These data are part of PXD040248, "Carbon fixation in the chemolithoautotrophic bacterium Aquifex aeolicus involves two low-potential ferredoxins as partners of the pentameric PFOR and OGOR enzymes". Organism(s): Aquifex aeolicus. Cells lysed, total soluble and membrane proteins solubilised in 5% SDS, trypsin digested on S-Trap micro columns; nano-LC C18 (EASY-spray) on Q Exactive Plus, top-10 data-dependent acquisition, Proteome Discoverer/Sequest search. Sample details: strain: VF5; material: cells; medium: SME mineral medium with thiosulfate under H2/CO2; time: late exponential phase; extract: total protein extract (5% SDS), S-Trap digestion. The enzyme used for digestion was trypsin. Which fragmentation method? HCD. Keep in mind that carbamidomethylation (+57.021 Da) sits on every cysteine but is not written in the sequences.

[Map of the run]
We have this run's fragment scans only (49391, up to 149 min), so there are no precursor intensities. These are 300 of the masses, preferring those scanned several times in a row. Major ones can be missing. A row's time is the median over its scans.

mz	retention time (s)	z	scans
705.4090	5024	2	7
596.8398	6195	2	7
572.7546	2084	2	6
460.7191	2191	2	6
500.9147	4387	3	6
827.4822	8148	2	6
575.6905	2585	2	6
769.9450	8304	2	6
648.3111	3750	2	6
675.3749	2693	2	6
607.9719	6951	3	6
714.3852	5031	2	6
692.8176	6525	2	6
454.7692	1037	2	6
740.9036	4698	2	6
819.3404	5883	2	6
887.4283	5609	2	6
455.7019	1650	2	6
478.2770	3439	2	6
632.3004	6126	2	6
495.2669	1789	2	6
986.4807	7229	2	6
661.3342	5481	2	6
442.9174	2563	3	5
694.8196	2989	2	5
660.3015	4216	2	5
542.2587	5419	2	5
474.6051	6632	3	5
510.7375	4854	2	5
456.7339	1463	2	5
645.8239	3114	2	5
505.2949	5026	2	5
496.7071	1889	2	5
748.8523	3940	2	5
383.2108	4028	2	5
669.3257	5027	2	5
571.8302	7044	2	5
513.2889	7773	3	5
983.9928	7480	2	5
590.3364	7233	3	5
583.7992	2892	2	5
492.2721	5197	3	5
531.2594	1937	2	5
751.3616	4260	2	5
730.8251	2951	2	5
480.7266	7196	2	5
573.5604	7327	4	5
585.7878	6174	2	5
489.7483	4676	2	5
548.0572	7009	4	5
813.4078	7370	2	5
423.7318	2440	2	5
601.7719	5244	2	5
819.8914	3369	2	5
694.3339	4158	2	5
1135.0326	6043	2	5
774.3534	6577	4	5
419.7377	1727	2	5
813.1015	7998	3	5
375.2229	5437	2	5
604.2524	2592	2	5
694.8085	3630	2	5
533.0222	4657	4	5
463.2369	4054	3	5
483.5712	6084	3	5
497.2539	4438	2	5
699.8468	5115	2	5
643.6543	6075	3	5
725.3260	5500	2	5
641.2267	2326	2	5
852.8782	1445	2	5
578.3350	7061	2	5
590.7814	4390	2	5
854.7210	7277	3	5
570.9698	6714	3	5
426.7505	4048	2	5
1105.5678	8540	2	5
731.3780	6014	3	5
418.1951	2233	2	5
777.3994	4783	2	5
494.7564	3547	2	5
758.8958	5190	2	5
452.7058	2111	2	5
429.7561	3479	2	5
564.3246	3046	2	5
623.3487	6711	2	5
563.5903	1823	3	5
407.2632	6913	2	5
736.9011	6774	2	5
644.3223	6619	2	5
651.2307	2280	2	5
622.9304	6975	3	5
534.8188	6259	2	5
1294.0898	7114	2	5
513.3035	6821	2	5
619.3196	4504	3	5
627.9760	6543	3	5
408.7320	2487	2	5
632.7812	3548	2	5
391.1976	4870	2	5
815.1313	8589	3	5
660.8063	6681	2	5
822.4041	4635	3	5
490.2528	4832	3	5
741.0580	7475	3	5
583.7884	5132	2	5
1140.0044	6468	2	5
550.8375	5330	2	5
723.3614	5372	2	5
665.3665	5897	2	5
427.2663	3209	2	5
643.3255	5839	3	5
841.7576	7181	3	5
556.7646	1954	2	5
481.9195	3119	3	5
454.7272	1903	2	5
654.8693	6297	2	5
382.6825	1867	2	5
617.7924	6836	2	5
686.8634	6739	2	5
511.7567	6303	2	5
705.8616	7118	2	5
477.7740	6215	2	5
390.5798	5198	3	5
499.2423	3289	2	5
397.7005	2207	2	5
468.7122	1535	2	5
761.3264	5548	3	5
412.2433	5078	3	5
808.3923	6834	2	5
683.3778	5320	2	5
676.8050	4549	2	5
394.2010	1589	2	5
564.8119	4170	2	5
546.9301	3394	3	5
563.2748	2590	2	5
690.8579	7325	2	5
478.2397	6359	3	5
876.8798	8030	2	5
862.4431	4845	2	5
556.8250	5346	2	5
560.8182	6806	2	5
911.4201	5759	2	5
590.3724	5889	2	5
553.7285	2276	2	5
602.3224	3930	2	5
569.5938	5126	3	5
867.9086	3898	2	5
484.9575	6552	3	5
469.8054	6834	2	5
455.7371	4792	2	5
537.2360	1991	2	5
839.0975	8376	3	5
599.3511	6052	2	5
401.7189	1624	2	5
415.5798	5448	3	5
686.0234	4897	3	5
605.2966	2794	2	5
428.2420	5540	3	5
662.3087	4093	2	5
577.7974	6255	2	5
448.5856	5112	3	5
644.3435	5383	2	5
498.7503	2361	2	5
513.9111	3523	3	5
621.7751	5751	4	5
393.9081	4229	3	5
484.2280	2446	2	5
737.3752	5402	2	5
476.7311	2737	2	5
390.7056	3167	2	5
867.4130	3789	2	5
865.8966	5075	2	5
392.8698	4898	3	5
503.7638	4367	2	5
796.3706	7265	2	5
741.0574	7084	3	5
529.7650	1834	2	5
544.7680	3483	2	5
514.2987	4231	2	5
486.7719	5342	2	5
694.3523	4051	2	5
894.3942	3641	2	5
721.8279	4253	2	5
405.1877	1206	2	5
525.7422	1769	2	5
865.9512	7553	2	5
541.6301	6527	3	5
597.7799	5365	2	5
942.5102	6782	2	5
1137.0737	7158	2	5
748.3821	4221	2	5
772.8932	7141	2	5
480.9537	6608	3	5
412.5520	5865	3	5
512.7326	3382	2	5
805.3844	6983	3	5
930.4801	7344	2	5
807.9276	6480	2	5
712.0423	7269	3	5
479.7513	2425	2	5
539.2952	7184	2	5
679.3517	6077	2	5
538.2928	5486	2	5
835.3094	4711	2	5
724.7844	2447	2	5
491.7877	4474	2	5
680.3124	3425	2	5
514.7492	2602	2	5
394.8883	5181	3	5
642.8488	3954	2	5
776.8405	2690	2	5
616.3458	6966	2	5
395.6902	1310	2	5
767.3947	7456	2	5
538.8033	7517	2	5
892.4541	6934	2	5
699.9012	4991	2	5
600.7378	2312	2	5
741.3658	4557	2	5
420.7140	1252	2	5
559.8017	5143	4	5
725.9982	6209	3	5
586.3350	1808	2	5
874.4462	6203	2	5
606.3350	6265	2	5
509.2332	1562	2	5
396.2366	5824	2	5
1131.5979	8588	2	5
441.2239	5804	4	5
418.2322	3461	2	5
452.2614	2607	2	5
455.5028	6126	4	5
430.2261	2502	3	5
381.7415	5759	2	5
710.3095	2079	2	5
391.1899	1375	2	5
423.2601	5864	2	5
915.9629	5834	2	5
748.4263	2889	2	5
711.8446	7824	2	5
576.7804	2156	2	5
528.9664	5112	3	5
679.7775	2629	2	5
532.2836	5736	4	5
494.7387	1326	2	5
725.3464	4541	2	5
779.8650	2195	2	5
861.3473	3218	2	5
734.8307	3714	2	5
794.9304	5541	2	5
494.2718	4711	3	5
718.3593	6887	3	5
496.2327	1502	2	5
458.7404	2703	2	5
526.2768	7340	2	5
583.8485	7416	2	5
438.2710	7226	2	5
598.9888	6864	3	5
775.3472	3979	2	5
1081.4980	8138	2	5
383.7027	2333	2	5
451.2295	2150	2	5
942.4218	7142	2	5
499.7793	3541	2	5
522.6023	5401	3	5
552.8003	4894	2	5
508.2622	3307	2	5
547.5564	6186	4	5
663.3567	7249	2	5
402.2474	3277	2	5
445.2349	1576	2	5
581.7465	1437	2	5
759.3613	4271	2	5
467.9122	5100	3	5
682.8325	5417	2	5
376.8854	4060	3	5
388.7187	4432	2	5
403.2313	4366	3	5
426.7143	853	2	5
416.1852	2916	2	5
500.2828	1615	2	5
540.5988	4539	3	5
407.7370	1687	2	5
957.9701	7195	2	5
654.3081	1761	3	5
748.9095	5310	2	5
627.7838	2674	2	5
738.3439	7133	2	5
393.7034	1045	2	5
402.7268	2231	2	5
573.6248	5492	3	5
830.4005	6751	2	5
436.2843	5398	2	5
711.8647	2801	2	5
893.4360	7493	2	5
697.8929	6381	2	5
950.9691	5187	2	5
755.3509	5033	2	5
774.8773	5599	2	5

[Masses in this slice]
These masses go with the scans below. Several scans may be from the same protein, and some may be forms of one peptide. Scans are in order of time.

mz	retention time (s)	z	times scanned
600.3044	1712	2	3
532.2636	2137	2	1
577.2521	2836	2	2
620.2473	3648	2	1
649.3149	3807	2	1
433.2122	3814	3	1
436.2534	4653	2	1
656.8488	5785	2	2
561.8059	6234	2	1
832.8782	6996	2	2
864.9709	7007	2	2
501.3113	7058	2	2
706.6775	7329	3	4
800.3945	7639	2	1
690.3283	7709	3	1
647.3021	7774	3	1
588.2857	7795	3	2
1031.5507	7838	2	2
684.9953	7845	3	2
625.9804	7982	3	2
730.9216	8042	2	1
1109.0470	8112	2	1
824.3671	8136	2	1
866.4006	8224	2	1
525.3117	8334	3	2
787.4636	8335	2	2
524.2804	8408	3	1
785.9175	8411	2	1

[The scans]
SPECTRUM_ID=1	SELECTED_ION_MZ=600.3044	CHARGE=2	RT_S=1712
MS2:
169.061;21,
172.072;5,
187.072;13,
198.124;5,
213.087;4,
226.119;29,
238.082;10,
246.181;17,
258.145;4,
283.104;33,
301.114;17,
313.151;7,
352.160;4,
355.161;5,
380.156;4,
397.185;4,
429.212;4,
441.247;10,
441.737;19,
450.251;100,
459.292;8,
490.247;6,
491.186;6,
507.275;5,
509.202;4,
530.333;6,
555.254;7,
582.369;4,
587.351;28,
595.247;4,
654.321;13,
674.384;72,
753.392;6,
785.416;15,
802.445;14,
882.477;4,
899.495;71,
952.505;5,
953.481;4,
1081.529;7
Top candidate: EGNPQSGANVVK (99%)
Marked peaks:
246.181	y2+
459.292	y4+
530.333	y5+
587.351	y6+
674.384	y7+
802.445	y8+
899.495	y9+
450.251	y9++
507.275	y10++
187.072	b2+
301.114	b3+
785.416	y8-NH3+
882.477	y9-NH3+
441.247	y9-H2O++
441.737	y9-NH3++
169.061	b2-H2O+
283.104	b3-H2O+
380.156	b4-H2O+
509.202	b5-NH3+
595.247	b6-H2O+
172.072	int GN
198.124	int PQ-CO
226.119	int PQ
313.151	int PQS
397.185	int GNPQ
555.254	int PQSGAN

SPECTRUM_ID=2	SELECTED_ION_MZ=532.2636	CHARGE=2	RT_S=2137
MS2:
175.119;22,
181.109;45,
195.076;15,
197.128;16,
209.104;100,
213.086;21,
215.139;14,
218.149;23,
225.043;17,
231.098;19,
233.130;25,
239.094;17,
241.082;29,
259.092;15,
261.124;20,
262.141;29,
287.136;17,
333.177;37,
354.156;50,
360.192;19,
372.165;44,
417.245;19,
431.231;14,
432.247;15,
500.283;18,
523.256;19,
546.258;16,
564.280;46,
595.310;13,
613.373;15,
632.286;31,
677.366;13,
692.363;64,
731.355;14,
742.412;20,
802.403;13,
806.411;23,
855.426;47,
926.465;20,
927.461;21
Top candidate: HAYPYVADK (99%)
Marked peaks:
262.141	y2+
333.177	y3+
432.247	y4+
595.310	y5+
692.363	y6+
855.426	y7+
926.465	y8+
209.104	b2+
372.165	b3+
632.286	b5+
731.355	b6+
354.156	b3-H2O+
181.109	a2+
523.256	precursor-H2O++
233.130	int YP-CO
261.124	int YP
360.192	int PYV
431.231	int PYVA
546.258	int PYVAD
927.461	y8+ isotope

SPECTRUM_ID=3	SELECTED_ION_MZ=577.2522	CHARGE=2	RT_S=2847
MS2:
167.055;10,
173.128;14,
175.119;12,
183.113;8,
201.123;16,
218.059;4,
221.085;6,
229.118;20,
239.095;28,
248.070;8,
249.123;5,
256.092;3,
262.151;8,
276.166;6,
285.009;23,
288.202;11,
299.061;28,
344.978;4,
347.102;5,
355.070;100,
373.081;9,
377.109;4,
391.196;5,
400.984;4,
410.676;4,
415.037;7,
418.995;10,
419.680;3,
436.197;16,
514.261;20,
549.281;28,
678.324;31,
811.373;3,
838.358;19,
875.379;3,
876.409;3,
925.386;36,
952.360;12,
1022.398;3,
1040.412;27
Top candidate: LDSCEICTR (99%)
Marked peaks:
175.119	y1+
276.166	y2+
436.197	y3+
549.281	y4+
678.324	y5+
838.358	y6+
419.680	y6++
925.386	y7+
1040.412	y8+
229.118	b2+
410.676	y6-H2O++
1022.398	y8-H2O+
201.123	a2+
377.109	int SCE

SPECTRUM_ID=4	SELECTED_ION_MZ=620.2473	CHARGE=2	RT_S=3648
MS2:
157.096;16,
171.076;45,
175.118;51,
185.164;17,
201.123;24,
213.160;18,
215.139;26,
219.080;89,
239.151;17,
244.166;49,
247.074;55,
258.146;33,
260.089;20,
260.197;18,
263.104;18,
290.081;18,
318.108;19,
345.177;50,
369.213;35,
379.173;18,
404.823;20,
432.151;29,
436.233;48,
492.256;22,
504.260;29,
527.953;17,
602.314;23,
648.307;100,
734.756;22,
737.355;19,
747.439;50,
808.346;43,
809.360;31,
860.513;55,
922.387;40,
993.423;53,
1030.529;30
Top candidate: DMANCPDNFR (99%)
Marked peaks:
175.118	y1+
436.233	y3+
648.307	y5+
808.346	y6+
922.387	y7+
993.423	y8+
247.074	b2+
318.108	b3+
432.151	b4+
219.080	a2+

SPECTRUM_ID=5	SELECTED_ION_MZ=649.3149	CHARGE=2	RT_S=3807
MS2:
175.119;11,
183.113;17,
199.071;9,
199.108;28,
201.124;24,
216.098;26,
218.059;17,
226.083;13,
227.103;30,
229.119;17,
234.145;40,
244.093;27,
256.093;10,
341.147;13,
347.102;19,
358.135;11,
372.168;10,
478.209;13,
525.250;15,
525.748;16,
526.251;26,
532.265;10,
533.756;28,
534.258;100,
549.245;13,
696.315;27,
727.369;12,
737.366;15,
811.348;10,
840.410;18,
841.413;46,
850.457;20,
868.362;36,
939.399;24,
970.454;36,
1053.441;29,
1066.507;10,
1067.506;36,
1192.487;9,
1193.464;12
Top candidate: SFHAYPYVADK (25%)
Marked peaks:
532.265	y9++
372.168	b3+

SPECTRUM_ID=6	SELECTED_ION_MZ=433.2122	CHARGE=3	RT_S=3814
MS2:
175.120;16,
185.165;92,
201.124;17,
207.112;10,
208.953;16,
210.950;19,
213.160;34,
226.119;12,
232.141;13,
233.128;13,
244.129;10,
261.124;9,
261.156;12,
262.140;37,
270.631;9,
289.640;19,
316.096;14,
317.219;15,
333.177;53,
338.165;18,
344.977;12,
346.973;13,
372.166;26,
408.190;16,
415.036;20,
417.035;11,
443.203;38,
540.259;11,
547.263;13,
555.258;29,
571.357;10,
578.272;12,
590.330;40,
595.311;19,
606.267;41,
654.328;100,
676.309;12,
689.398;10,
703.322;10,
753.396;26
Relative to scan 2, this peptide measures about 234.10 Da heavier. Shared peaks include scan 2's y2+, y3+ and y5+. Shifted by that mass: that scan's b2+ to 443.203 (b4+ here), b3+ to 606.267 (b5+ here).
Top candidate: SFHAYPYVADK (99%)
Marked peaks:
262.140	y2+
333.177	y3+
595.311	y5+
372.166	b3+
443.203	b4+
606.267	b5+
703.322	b6+
244.129	y2-H2O+
207.112	a2+
578.272	a5+

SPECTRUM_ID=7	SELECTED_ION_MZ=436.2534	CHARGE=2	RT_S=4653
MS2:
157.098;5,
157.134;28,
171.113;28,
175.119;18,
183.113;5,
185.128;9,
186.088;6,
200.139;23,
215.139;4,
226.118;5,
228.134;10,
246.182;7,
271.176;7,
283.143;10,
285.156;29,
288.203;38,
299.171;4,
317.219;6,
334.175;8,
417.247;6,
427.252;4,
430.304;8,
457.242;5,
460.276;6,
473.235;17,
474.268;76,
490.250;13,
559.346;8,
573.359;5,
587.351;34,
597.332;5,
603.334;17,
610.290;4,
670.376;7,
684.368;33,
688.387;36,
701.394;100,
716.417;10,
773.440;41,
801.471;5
Top candidate: GINLGEIR (99%)
Marked peaks:
175.119	y1+
288.203	y2+
417.247	y3+
474.268	y4+
587.351	y5+
701.394	y6+
171.113	b2+
285.156	b3+
271.176	y2-NH3+
457.242	y4-NH3+
684.368	y6-NH3+
427.252	precursor-H2O++
200.139	int IN-CO
228.134	int IN
Apparently also in the isolation window: VGLIDEVK/2 at m/z 436.76, with b2+ 157.098, y2+ 246.182, y4+ 490.250, y5+ 603.334, y6+ 716.417, y7+ 773.440

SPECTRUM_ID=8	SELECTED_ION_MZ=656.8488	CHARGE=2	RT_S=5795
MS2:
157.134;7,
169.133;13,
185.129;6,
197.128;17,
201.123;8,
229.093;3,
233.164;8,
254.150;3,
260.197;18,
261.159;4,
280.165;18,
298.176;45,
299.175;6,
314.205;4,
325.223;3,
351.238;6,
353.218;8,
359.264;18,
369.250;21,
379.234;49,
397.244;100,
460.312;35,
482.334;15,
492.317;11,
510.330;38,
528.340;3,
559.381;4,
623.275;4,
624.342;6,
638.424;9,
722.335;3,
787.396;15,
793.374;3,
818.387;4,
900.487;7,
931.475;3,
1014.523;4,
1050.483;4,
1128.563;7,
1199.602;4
Top candidate: LANNLYNSYLK (90%)
Marked peaks:
260.197	y2+
624.342	y5+
787.396	y6+
900.487	y7+
1014.523	y8+
1128.563	y9+
1199.602	y10+
185.129	b2+
299.175	b3+
157.134	a2+

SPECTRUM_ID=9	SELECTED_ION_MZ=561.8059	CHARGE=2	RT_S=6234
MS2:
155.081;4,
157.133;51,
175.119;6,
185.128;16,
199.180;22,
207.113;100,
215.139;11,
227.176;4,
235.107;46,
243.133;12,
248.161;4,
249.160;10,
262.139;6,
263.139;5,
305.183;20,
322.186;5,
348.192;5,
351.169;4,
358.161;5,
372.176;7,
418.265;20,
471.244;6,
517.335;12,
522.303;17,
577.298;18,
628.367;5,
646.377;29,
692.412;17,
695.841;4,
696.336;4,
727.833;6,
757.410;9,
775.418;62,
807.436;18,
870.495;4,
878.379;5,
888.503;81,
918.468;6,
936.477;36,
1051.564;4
Top candidate: AYLEEVLGTK (99%)
Marked peaks:
248.161	y2+
305.183	y3+
418.265	y4+
517.335	y5+
646.377	y6+
775.418	y7+
888.503	y8+
1051.564	y9+
235.107	b2+
348.192	b3+
628.367	y6-H2O+
757.410	y7-H2O+
870.495	y8-H2O+
207.113	a2+
215.139	int LE-CO
243.133	int LE
358.161	int EEV
372.176	int LEE
471.244	int LEEV

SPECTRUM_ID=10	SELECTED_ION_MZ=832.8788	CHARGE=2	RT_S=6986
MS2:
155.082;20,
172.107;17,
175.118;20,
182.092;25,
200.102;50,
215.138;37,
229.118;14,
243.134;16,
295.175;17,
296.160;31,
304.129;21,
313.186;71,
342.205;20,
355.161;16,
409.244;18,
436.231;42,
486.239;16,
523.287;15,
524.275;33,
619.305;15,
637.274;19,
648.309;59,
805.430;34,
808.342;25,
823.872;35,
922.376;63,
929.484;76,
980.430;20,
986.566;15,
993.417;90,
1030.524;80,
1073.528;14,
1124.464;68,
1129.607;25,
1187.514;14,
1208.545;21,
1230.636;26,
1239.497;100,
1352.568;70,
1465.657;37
Compared with scan 4, this peptide measures about 425.26 Da heavier. Shared peaks include that scan's y1+, y3+, y5+, y6+, y7+ and y8+.
Top candidate: QALLDMANCPDNFR (99%)
Marked peaks:
175.118	y1+
436.231	y3+
648.309	y5+
808.342	y6+
922.376	y7+
993.417	y8+
1124.464	y9+
1239.497	y10+
1352.568	y11+
1465.657	y12+
200.102	b2+
313.186	b3+
182.092	b2-H2O+
295.175	b3-H2O+
296.160	b3-NH3+
409.244	b4-NH3+
523.287	b5-H2O+
524.275	b5-NH3+
172.107	a2+
823.872	precursor-H2O++
229.118	int LD

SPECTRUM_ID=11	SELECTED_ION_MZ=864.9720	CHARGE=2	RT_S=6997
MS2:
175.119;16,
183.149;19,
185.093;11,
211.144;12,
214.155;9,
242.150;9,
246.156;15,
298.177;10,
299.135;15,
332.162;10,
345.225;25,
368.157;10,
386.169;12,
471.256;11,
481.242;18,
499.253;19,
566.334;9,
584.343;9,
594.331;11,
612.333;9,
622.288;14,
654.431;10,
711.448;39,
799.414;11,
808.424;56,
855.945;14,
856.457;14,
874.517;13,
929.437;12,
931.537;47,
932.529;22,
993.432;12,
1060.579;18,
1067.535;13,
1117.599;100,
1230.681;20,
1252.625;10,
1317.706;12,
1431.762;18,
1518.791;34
Top candidate: LPSGGSIGEGYGPIVVAR (90%)
Marked peaks:
175.119	y1+
246.156	y2+
345.225	y3+
654.431	y6+
711.448	y7+
874.517	y8+
931.537	y9+
1060.579	y10+
1117.599	y11+
1230.681	y12+
1317.706	y13+
1431.762	y15+
1518.791	y16+
808.424	y17++
211.144	b2+
298.177	b3+
499.253	b6+
612.333	b7+
799.414	y17-H2O++
481.242	b6-H2O+
594.331	b7-H2O+
183.149	a2+
471.256	a6+
584.343	a7+
856.457	precursor-NH3++
185.093	int PS
299.135	int PSGG
386.169	int PSGGS

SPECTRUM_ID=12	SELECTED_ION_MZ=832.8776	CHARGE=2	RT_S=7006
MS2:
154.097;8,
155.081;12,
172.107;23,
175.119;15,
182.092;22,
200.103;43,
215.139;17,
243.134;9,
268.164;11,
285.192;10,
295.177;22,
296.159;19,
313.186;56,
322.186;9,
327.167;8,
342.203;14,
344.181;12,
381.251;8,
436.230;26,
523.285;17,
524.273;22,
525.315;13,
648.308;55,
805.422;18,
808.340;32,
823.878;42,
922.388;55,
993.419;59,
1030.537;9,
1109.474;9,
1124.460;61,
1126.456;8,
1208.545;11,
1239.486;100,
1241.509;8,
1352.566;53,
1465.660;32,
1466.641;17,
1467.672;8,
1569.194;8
Same precursor as scan 10 and at about the same time. The peaks in common include that scan's y5+, y6+, y7+, y8+, y9+, y10+, y11+ and y12+.
Top candidate: QALLDMANCPDNFR (99%)
Marked peaks:
175.119	y1+
322.186	y2+
436.230	y3+
648.308	y5+
808.340	y6+
922.388	y7+
993.419	y8+
1124.460	y9+
1239.486	y10+
1352.566	y11+
1465.660	y12+
200.103	b2+
313.186	b3+
182.092	b2-H2O+
295.177	b3-H2O+
296.159	b3-NH3+
523.285	b5-H2O+
524.273	b5-NH3+
172.107	a2+
285.192	a3+
823.878	precursor-H2O++
342.203	int LLD

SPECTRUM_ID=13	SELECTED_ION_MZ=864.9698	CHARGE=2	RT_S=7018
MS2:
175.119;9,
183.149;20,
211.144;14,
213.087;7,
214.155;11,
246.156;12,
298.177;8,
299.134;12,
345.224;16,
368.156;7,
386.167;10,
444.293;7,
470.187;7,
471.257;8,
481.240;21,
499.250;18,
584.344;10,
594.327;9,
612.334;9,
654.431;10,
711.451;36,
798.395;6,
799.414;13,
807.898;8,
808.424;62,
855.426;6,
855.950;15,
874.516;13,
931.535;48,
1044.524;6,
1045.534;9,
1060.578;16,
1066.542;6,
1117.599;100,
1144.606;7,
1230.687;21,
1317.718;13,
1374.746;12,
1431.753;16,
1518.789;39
The same precursor as scan 11 and at about the same time. The peaks in common include that scan's y9+, y10+, y11+, y12+, y13+, y15+, y16+ and y17++.
Top candidate: LPSGGSIGEGYGPIVVAR (99%)
Marked peaks:
175.119	y1+
246.156	y2+
345.224	y3+
444.293	y4+
654.431	y6+
711.451	y7+
874.516	y8+
931.535	y9+
1060.578	y10+
1117.599	y11+
1230.687	y12+
1317.718	y13+
1374.746	y14+
1431.753	y15+
1518.789	y16+
808.424	y17++
211.144	b2+
298.177	b3+
499.250	b6+
612.334	b7+
798.395	b9+
855.426	b10+
799.414	y17-H2O++
481.240	b6-H2O+
594.327	b7-H2O+
183.149	a2+
471.257	a6+
584.344	a7+
299.134	int PSGG
386.167	int PSGGS

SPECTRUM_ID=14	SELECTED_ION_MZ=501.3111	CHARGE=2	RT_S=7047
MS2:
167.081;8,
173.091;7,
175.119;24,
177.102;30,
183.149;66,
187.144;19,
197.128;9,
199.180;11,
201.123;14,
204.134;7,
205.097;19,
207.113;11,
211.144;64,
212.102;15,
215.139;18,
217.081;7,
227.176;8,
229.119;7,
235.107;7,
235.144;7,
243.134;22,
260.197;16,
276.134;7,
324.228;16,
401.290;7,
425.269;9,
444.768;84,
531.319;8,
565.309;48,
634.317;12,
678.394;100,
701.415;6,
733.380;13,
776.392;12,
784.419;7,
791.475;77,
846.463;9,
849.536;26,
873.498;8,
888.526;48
Top candidate: IPLINLYR (99%)
Marked peaks:
175.119	y1+
565.309	y4+
678.394	y5+
791.475	y6+
888.526	y7+
444.768	y7++
211.144	b2+
324.228	b3+
183.149	a2+
199.180	int LI-CO
227.176	int LI

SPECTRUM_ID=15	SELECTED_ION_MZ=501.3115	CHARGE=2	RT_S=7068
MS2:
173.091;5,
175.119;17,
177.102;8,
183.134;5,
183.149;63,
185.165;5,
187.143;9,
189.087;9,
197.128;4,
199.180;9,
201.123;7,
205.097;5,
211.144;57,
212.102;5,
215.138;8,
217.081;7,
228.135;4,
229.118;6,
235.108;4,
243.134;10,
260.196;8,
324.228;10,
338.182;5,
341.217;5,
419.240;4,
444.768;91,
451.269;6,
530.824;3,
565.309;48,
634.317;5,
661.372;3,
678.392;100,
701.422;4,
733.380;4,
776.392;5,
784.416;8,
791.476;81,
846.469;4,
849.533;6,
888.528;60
Same precursor as scan 14 and at about the same time. The peaks in common include scan 14's b2+, b3+, y1+, y4+, y5+, y6+, y7+ and y7++.
Top candidate: IPLINLYR (99%)
Marked peaks:
175.119	y1+
338.182	y2+
451.269	y3+
565.309	y4+
678.392	y5+
791.476	y6+
888.528	y7+
444.768	y7++
211.144	b2+
324.228	b3+
661.372	y5-NH3+
183.149	a2+
228.135	int IN
341.217	int LIN

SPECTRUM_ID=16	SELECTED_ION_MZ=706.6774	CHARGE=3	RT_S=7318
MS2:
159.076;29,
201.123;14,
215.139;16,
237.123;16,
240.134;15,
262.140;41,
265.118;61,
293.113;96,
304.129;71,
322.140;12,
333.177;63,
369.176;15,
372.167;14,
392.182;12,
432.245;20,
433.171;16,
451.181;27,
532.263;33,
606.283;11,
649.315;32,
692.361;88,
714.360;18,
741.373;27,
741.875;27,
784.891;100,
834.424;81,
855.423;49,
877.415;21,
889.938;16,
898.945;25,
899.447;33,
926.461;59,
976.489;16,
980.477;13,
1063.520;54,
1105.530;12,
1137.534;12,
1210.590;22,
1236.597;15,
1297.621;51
Relative to scan 2, the neutral mass is about 1054.50 Da heavier. Shared peaks include scan 2's y2+, y3+, y4+, y6+, y7+ and y8+.
Top candidate: GTYEVSAISFHAYPYVADK (99%)
Marked peaks:
262.140	y2+
333.177	y3+
432.245	y4+
692.361	y6+
855.423	y7+
926.461	y8+
1063.520	y9+
532.263	y9++
1210.590	y10+
1297.621	y11+
649.315	y11++
741.373	y13++
784.891	y14++
834.424	y15++
898.945	y16++
980.477	y17++
159.076	b2+
322.140	b3+
451.181	b4+
889.938	y16-H2O++
304.129	b3-H2O+
433.171	b4-H2O+
201.123	int IS
237.123	int TY-CO
265.118	int TY
293.113	int YE
372.167	int SFH
392.182	int YEV
741.875	y13++ isotope
899.447	y16++ isotope

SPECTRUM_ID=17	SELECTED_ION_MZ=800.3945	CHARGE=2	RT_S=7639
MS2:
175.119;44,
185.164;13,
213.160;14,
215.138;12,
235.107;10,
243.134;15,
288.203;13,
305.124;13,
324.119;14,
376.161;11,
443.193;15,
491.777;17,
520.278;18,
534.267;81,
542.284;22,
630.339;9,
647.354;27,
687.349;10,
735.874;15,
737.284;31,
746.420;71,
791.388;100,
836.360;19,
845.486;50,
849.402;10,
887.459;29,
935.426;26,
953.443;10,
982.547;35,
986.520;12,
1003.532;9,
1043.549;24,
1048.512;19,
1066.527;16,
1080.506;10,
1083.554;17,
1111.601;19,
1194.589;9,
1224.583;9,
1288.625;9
Top candidate: EPDFEHVVIPFDR (99%)
Marked peaks:
175.119	y1+
534.267	y4+
647.354	y5+
746.420	y6+
845.486	y7+
982.547	y8+
491.777	y8++
1111.601	y9+
687.349	y11++
735.874	y12++
953.443	b8+
1066.527	b9+
324.119	b3-H2O+
737.284	b6-H2O+
836.360	b7-H2O+
935.426	b8-H2O+
1048.512	b9-H2O+
791.388	precursor-H2O++
185.164	int VI-CO
213.160	int VI

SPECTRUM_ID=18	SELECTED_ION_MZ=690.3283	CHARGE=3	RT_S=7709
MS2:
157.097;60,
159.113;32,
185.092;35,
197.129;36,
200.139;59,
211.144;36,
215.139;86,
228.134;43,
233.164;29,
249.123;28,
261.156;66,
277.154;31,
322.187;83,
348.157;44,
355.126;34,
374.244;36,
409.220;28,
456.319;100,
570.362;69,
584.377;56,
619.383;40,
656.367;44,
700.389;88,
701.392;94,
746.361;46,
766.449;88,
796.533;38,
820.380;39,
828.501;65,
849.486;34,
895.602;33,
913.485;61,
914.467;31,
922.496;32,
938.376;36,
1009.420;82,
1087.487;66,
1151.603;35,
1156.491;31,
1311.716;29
Top candidate: IAHSPDSDDAFM[+15.9949]FYPLVK (90%)
Marked peaks:
456.319	y4+
619.383	y5+
766.449	y6+
913.485	y7+
322.187	b3+
409.220	b4+
938.376	b9+
1009.420	b10+
1156.491	b11+
849.486	y7-CH4SO+

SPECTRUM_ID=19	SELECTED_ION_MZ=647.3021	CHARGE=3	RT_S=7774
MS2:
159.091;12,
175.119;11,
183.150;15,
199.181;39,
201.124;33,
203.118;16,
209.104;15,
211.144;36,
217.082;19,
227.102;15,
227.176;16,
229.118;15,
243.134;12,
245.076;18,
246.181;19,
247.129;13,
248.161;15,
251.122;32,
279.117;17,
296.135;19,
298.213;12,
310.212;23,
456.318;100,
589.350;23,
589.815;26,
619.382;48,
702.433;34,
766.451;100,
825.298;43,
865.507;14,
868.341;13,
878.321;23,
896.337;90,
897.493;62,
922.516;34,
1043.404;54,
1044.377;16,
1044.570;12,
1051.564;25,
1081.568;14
Compared with scan 18, the neutral mass is about 129.08 Da lighter. Shared peaks include scan 18's y4+, y5+ and y6+.
Top candidate: AHSPDSDDAFMFYPLVK (99%)
Marked peaks:
246.181	y2+
456.318	y4+
619.382	y5+
766.451	y6+
897.493	y7+
209.104	b2+
296.135	b3+
825.298	b8+
896.337	b9+
1043.404	b10+
878.321	b9-H2O+
868.341	a9+
183.150	int PL-CO
211.144	int PL
251.122	int FM-CO
279.117	int FM
310.212	int PLV

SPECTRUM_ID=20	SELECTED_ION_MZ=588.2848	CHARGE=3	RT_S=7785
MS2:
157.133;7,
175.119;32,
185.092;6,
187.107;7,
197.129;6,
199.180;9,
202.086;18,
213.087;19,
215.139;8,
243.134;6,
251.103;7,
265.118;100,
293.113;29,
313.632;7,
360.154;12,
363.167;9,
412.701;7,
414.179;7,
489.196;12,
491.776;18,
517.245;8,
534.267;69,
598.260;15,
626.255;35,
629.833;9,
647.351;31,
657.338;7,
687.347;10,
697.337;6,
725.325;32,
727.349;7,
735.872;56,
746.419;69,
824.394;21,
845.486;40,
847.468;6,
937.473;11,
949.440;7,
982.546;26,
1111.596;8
Against scan 17, the neutral mass is about 163.06 Da heavier. Shared peaks include scan 17's y5+, y6+, y7+, y8+, y8++, y9+, y11++ and y12++.
Top candidate: YEPDFEHVVIPFDR (99%)
Marked peaks:
175.119	y1+
534.267	y4+
647.351	y5+
746.419	y6+
845.486	y7+
982.546	y8+
491.776	y8++
1111.596	y9+
629.833	y10++
687.347	y11++
735.872	y12++
293.113	b2+
517.245	y4-NH3+
265.118	a2+
185.092	int PD-CO
213.087	int PD
360.154	int PDF
414.179	int FEH
489.196	int EPDF
626.255	int PDFEH
725.325	int PDFEHV

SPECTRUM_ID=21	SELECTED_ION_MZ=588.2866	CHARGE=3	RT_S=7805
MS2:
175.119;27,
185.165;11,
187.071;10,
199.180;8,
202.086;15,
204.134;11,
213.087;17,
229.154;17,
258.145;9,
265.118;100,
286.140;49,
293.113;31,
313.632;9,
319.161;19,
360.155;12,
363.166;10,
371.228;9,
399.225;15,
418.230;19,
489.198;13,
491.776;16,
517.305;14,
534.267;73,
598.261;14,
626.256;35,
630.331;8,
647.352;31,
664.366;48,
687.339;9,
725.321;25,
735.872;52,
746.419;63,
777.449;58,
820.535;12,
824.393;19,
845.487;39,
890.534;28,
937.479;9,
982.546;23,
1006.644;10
Same precursor as scan 20 and at about the same time. The peaks in common include that scan's y4+, y5+, y6+, y7+, y8+, y8++, y11++ and y12++.
Top candidate: YEPDFEHVVIPFDR (99%)
Marked peaks:
175.119	y1+
534.267	y4+
647.352	y5+
746.419	y6+
845.487	y7+
982.546	y8+
491.776	y8++
687.339	y11++
735.872	y12++
293.113	b2+
265.118	a2+
213.087	int PD
360.155	int PDF
489.198	int EPDF
626.256	int PDFEH
725.321	int PDFEHV

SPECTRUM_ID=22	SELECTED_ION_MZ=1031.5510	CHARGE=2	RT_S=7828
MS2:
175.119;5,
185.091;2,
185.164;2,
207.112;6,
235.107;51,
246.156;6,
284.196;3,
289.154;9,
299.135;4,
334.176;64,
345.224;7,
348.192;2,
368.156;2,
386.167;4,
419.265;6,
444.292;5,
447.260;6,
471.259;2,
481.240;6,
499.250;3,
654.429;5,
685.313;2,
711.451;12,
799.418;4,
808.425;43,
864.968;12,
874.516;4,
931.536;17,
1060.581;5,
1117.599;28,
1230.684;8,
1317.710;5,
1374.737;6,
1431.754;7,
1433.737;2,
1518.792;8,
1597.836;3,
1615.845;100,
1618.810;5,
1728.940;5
Compared with scan 11, the neutral mass is about 333.16 Da heavier. The peaks in common include scan 11's y9+, y10+, y11+, y12+, y13+, y15+, y16+ and y17++.
Top candidate: YAVLPSGGSIGEGYGPIVVAR (99%)
Marked peaks:
175.119	y1+
246.156	y2+
345.224	y3+
444.292	y4+
654.429	y6+
711.451	y7+
874.516	y8+
931.536	y9+
1060.581	y10+
1117.599	y11+
1230.684	y12+
1317.710	y13+
1374.737	y14+
1431.754	y15+
1518.792	y16+
1615.845	y17+
808.425	y17++
1728.940	y18+
864.968	y18++
235.107	b2+
334.176	b3+
447.260	b4+
1618.810	b17+
1597.836	y17-H2O+
799.418	y17-H2O++
207.112	a2+
419.265	a4+
185.091	int PS
284.196	int AVL
299.135	int PSGG
386.167	int PSGGS
499.250	int PSGGSI

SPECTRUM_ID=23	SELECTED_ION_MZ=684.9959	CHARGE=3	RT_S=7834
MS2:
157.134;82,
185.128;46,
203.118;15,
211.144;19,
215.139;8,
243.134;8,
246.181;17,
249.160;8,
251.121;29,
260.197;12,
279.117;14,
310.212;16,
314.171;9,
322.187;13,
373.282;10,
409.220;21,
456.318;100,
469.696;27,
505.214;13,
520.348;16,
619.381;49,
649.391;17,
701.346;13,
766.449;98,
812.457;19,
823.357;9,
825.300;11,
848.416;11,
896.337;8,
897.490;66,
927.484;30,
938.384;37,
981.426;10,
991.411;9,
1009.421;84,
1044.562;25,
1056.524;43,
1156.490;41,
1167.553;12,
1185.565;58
Compared with scan 18, this peptide measures about 16.00 Da lighter. Recurring here: scan 18's b3+, b4+, b9+, b10+, b11+, y4+, y5+ and y6+. Shifted by that mass: that scan's y7+ to 897.490.
Top candidate: IAHSPDSDDAFMFYPLVK (99%)
Marked peaks:
246.181	y2+
456.318	y4+
619.381	y5+
766.449	y6+
897.490	y7+
1044.562	y8+
185.128	b2+
322.187	b3+
409.220	b4+
823.357	b8+
938.384	b9+
469.696	b9++
1009.421	b10+
505.214	b10++
1156.490	b11+
991.411	b10-H2O+
157.134	a2+
981.426	a10+
211.144	int PL
251.121	int FM-CO
279.117	int FM
310.212	int PLV
Apparently also in the isolation window: ALEEDYEFLLK/2 at m/z 685.35, with y2+ 260.197, b3+ 314.171, y3+ 373.282, y4+ 520.348, y5+ 649.391, y6+ 812.457, y7+ 927.484, y8+ 1056.524, y9+ 1185.565

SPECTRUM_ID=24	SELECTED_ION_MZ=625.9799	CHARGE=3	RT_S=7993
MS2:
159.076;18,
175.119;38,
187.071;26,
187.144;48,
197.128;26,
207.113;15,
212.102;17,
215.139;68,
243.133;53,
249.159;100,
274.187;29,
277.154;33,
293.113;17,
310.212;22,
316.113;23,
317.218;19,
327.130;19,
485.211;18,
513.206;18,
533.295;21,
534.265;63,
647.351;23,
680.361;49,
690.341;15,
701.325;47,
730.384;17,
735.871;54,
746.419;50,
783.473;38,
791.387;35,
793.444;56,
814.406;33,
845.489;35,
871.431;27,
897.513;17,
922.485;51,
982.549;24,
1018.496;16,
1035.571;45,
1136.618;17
Compared with scan 21, the neutral mass is about 113.08 Da heavier. The peaks in common include that scan's y1+, y4+, y5+, y6+, y7+, y8+ and y12++.
Top candidate: LYEPDFEHVVIPFDR (99%)
Marked peaks:
175.119	y1+
534.265	y4+
647.351	y5+
746.419	y6+
845.489	y7+
982.549	y8+
735.871	y12++
277.154	b2+
791.387	y13-H2O++
249.159	a2+
310.212	int VIP

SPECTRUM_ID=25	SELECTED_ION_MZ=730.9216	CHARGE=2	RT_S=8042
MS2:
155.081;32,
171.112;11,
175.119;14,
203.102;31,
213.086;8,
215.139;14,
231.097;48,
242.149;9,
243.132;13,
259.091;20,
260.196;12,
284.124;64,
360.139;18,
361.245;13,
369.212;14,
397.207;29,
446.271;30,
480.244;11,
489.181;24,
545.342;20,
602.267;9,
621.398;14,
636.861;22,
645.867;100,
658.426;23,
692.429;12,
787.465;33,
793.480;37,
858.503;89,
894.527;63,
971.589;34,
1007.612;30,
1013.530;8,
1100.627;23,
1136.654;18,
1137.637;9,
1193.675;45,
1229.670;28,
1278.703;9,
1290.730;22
Top candidate: AVPGELTTAFLTLK (99%)
Marked peaks:
260.196	y2+
361.245	y3+
621.398	y5+
692.429	y6+
793.480	y7+
894.527	y8+
1007.612	y9+
1136.654	y10+
1193.675	y11+
1290.730	y12+
645.867	y12++
171.112	b2+
636.861	y12-H2O++
284.124	int PGE
397.207	int PGEL

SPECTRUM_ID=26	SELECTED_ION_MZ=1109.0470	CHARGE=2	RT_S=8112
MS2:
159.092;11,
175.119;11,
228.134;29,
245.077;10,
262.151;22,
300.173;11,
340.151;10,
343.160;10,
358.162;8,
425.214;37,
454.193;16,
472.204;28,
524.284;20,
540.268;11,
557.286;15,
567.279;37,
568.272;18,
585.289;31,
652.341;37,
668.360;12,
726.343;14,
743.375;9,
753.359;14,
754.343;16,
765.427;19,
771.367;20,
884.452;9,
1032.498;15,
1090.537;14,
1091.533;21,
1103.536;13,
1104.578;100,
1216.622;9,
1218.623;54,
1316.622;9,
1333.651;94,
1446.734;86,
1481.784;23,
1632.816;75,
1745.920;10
Top candidate: EDLNLWIDNPNQIQVYSR (99%)
Marked peaks:
175.119	y1+
262.151	y2+
425.214	y3+
524.284	y4+
652.341	y5+
765.427	y6+
1104.578	y9+
1218.623	y10+
1333.651	y11+
1446.734	y12+
1632.816	y13+
245.077	b2+
358.162	b3+
472.204	b4+
585.289	b5+
771.367	b6+
884.452	b7+
1316.622	y11-NH3+
340.151	b3-H2O+
454.193	b4-H2O+
567.279	b5-H2O+
753.359	b6-H2O+
754.343	b6-NH3+
743.375	a6+
228.134	int LN
300.173	int LW
343.160	int DLN
159.092	imm W

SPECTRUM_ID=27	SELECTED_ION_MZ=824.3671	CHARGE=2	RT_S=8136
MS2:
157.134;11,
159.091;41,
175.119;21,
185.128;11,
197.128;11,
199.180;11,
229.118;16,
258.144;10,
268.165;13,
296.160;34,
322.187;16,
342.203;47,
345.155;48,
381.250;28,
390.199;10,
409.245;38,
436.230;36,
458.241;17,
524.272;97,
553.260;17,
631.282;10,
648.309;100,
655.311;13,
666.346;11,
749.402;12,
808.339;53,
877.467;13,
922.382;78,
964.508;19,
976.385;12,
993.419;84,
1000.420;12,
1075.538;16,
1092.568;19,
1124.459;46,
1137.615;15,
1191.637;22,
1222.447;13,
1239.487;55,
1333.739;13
Against scan 12, this peptide measures about 17.02 Da lighter. The peaks in common include that scan's y2+, y3+, y5+, y6+, y7+, y8+, y9+ and y10+. Shifted by that mass: that scan's b3+ to 296.160.
Top candidate: [-17.0265]-QALLDMANCPDNFR (99%)
Marked peaks:
175.119	y1+
322.187	y2+
436.230	y3+
648.309	y5+
808.339	y6+
922.382	y7+
993.419	y8+
1124.459	y9+
1239.487	y10+
296.160	b3+
409.245	b4+
524.272	b5+
655.311	b6+
1000.420	b9+
631.282	y5-NH3+
976.385	y8-NH3+
268.165	a3+
381.250	a4+
157.134	int AL-CO
185.128	int AL
229.118	int LD
342.203	int LLD

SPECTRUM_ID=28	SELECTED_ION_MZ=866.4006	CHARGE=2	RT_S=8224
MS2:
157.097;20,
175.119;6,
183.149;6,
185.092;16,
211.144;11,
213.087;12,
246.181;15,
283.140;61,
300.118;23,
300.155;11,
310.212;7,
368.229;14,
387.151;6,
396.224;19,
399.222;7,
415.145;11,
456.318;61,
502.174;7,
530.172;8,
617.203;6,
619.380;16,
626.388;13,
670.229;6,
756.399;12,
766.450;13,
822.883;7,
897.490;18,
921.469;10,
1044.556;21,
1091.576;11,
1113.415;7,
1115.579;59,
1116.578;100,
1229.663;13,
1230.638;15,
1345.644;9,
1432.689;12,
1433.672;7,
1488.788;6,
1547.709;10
Compared with scan 19, this peptide measures about 208.10 Da lighter. Recurring here: scan 19's y2+, y4+, y5+, y6+ and y7+. Shifted by that mass: that scan's b8+ to 617.203 (b6+ here).
Top candidate: SPDSDDAFMFYPLVK (99%)
Marked peaks:
246.181	y2+
456.318	y4+
619.380	y5+
766.450	y6+
897.490	y7+
1044.556	y8+
1345.644	y11+
1432.689	y12+
1547.709	y13+
822.883	y14++
185.092	b2+
300.118	b3+
387.151	b4+
502.174	b5+
617.203	b6+
1113.415	b10+
670.229	b7-H2O+
157.097	a2+
183.149	int PL-CO
211.144	int PL
213.087	int PD
310.212	int PLV
415.145	int PDSD
530.172	int PDSDD

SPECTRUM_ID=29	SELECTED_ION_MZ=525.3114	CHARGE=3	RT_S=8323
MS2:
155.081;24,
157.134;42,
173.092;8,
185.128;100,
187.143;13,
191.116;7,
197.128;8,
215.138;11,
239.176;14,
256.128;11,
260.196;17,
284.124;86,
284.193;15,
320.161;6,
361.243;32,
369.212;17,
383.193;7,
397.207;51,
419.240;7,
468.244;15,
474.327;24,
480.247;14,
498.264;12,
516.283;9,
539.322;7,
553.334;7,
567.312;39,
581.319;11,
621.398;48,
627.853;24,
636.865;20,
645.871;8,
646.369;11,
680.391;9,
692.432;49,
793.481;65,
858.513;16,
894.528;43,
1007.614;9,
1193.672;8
Compared with scan 25, the neutral mass is about 113.08 Da heavier. Shared peaks include scan 25's y3+, y5+, y6+, y7+, y8+, y9+, y11+ and y12++. Shifted by that mass: that scan's b2+ to 284.193 (b3+ here).
Top candidate: IAVPGELTTAFLTLK (99%)
Marked peaks:
260.196	y2+
361.243	y3+
474.327	y4+
621.398	y5+
692.432	y6+
793.481	y7+
894.528	y8+
1007.614	y9+
1193.672	y11+
645.871	y12++
185.128	b2+
284.193	b3+
567.312	b6+
680.391	b7+
636.865	y12-H2O++
157.134	a2+
155.081	int PG
173.092	int TA
187.143	int LT-CO
197.128	int VP
215.138	int LT
284.124	int PGE
320.161	int TAF
383.193	int VPGE
397.207	int PGEL
646.369	y12++ isotope

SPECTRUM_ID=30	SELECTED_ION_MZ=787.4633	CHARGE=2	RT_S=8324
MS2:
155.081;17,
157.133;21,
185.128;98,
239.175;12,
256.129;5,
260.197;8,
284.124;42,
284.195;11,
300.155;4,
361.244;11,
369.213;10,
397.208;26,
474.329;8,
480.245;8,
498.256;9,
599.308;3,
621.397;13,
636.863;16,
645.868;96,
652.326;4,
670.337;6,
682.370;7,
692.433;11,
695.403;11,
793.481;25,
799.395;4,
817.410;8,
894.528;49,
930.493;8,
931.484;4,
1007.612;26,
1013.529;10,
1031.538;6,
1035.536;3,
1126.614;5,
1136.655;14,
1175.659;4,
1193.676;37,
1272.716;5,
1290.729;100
Same neutral mass as scan 29, at another charge and at about the same time. Shared peaks include that scan's y4+, y5+, y6+, y7+, y8+, y9+, y11+ and y12++.
Top candidate: IAVPGELTTAFLTLK (99%)
Marked peaks:
260.197	y2+
361.244	y3+
474.329	y4+
621.397	y5+
692.433	y6+
793.481	y7+
894.528	y8+
1007.612	y9+
1136.655	y10+
1193.676	y11+
1290.729	y12+
645.868	y12++
695.403	y13++
185.128	b2+
284.195	b3+
1175.659	y11-H2O+
1272.716	y12-H2O+
636.863	y12-H2O++
157.133	a2+
155.081	int PG
284.124	int PGE
300.155	int GEL
397.208	int PGEL
498.256	int PGELT

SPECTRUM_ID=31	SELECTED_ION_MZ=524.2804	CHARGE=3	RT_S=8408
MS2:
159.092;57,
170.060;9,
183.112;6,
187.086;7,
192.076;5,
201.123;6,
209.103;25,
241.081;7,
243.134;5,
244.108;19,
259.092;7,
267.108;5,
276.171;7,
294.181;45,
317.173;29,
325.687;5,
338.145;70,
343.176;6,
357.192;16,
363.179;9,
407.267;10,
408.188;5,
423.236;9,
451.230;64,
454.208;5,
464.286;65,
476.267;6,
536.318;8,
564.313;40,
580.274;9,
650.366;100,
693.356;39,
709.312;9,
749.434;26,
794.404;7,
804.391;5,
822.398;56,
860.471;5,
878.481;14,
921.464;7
Top candidate: AHEILEEVWGLFK (99%)
Marked peaks:
294.181	y2+
407.267	y3+
464.286	y4+
650.366	y5+
325.687	y5++
749.434	y6+
878.481	y7+
209.103	b2+
338.145	b3+
451.230	b4+
564.313	b5+
693.356	b6+
822.398	b7+
921.464	b8+
276.171	y2-H2O+
317.173	y5-NH3++
860.471	y7-H2O+
804.391	b7-H2O+
423.236	a4+
536.318	a5+
794.404	a7+
241.081	int EE-H2O
243.134	int EI
244.108	int WG
259.092	int EE
267.108	int HE
343.176	int VWG
357.192	int WGL
159.092	imm W

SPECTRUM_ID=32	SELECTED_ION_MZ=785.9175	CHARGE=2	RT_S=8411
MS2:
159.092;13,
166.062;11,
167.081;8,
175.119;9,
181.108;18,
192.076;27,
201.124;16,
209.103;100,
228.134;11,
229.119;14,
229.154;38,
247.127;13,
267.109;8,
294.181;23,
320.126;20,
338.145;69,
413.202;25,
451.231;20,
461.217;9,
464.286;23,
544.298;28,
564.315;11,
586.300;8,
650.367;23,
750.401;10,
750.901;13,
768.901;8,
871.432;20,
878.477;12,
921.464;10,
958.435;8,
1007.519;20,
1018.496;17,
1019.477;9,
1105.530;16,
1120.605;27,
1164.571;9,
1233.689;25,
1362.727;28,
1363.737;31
The same neutral mass as scan 31, at another charge and at about the same time. Recurring here: scan 31's b3+, b4+, b5+, b8+, y2+, y4+, y5+ and y7+.
Top candidate: AHEILEEVWGLFK (99%)
Marked peaks:
294.181	y2+
464.286	y4+
650.367	y5+
878.477	y7+
1007.519	y8+
1120.605	y9+
1233.689	y10+
1362.727	y11+
750.401	y12++
209.103	b2+
338.145	b3+
451.231	b4+
564.315	b5+
921.464	b8+
1164.571	b10+
181.108	a2+
201.124	int EV-CO
229.119	int EV
267.109	int HE
159.092	imm W
750.901	y12++ isotope
1363.737	y11+ isotope

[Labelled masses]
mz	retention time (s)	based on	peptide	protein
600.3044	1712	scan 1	EGNPQSGANVVK	aq_591
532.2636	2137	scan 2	HAYPYVADK	mqnD
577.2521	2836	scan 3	LDSCEICTR	aq_591
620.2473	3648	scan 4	DMANCPDNFR	aq_591
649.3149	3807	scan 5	SFHAYPYVADK (only a guess)	mqnD, if the peptide is right
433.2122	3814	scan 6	SFHAYPYVADK	mqnD
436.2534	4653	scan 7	GINLGEIR	aq_591
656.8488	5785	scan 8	LANNLYNSYLK	aq_591
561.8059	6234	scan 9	AYLEEVLGTK	aq_591
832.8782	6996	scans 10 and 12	QALLDMANCPDNFR	aq_591
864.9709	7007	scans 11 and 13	LPSGGSIGEGYGPIVVAR	mqnD
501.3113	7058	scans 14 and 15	IPLINLYR	aq_591
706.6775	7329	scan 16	GTYEVSAISFHAYPYVADK	mqnD
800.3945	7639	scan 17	EPDFEHVVIPFDR	mqnD
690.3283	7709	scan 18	IAHSPDSDDAFM[+15.9949]FYPLVK	mqnD
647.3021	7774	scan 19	AHSPDSDDAFMFYPLVK	mqnD
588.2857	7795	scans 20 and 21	YEPDFEHVVIPFDR	mqnD
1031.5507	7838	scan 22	YAVLPSGGSIGEGYGPIVVAR	mqnD
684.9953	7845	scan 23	IAHSPDSDDAFMFYPLVK	mqnD
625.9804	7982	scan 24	LYEPDFEHVVIPFDR	mqnD
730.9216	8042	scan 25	AVPGELTTAFLTLK	mqnD
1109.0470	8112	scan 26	EDLNLWIDNPNQIQVYSR	aq_591
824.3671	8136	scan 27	[-17.0265]-QALLDMANCPDNFR	aq_591
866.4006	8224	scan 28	SPDSDDAFMFYPLVK	mqnD
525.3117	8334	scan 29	IAVPGELTTAFLTLK	mqnD
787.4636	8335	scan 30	IAVPGELTTAFLTLK	mqnD
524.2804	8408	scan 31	AHEILEEVWGLFK	aq_591
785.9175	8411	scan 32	AHEILEEVWGLFK	aq_591

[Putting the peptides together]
- Scans 1, 3, 4, 7, 8, 9, 10, 12, 14, 15, 26, 27, 31 and 32: 10 peptides of Uncharacterized protein aq_591 (aq_591, O66853). These scans cover residues 29-39, 53-70, 90-97, 120-128, 239-251 and 274-317 of its 333 residues.
- Scans 2, 6, 11, 13, 16, 17, 18, 19, 20, 21, 22, 23, 24, 25, 28, 29 and 30: 13 peptides of 1,4-dihydroxy-6-naphtoate synthase (mqnD, O66654). These scans cover residues 5-22, 49-88 and 99-128 of its 279 residues. Scan 5 may belong here too.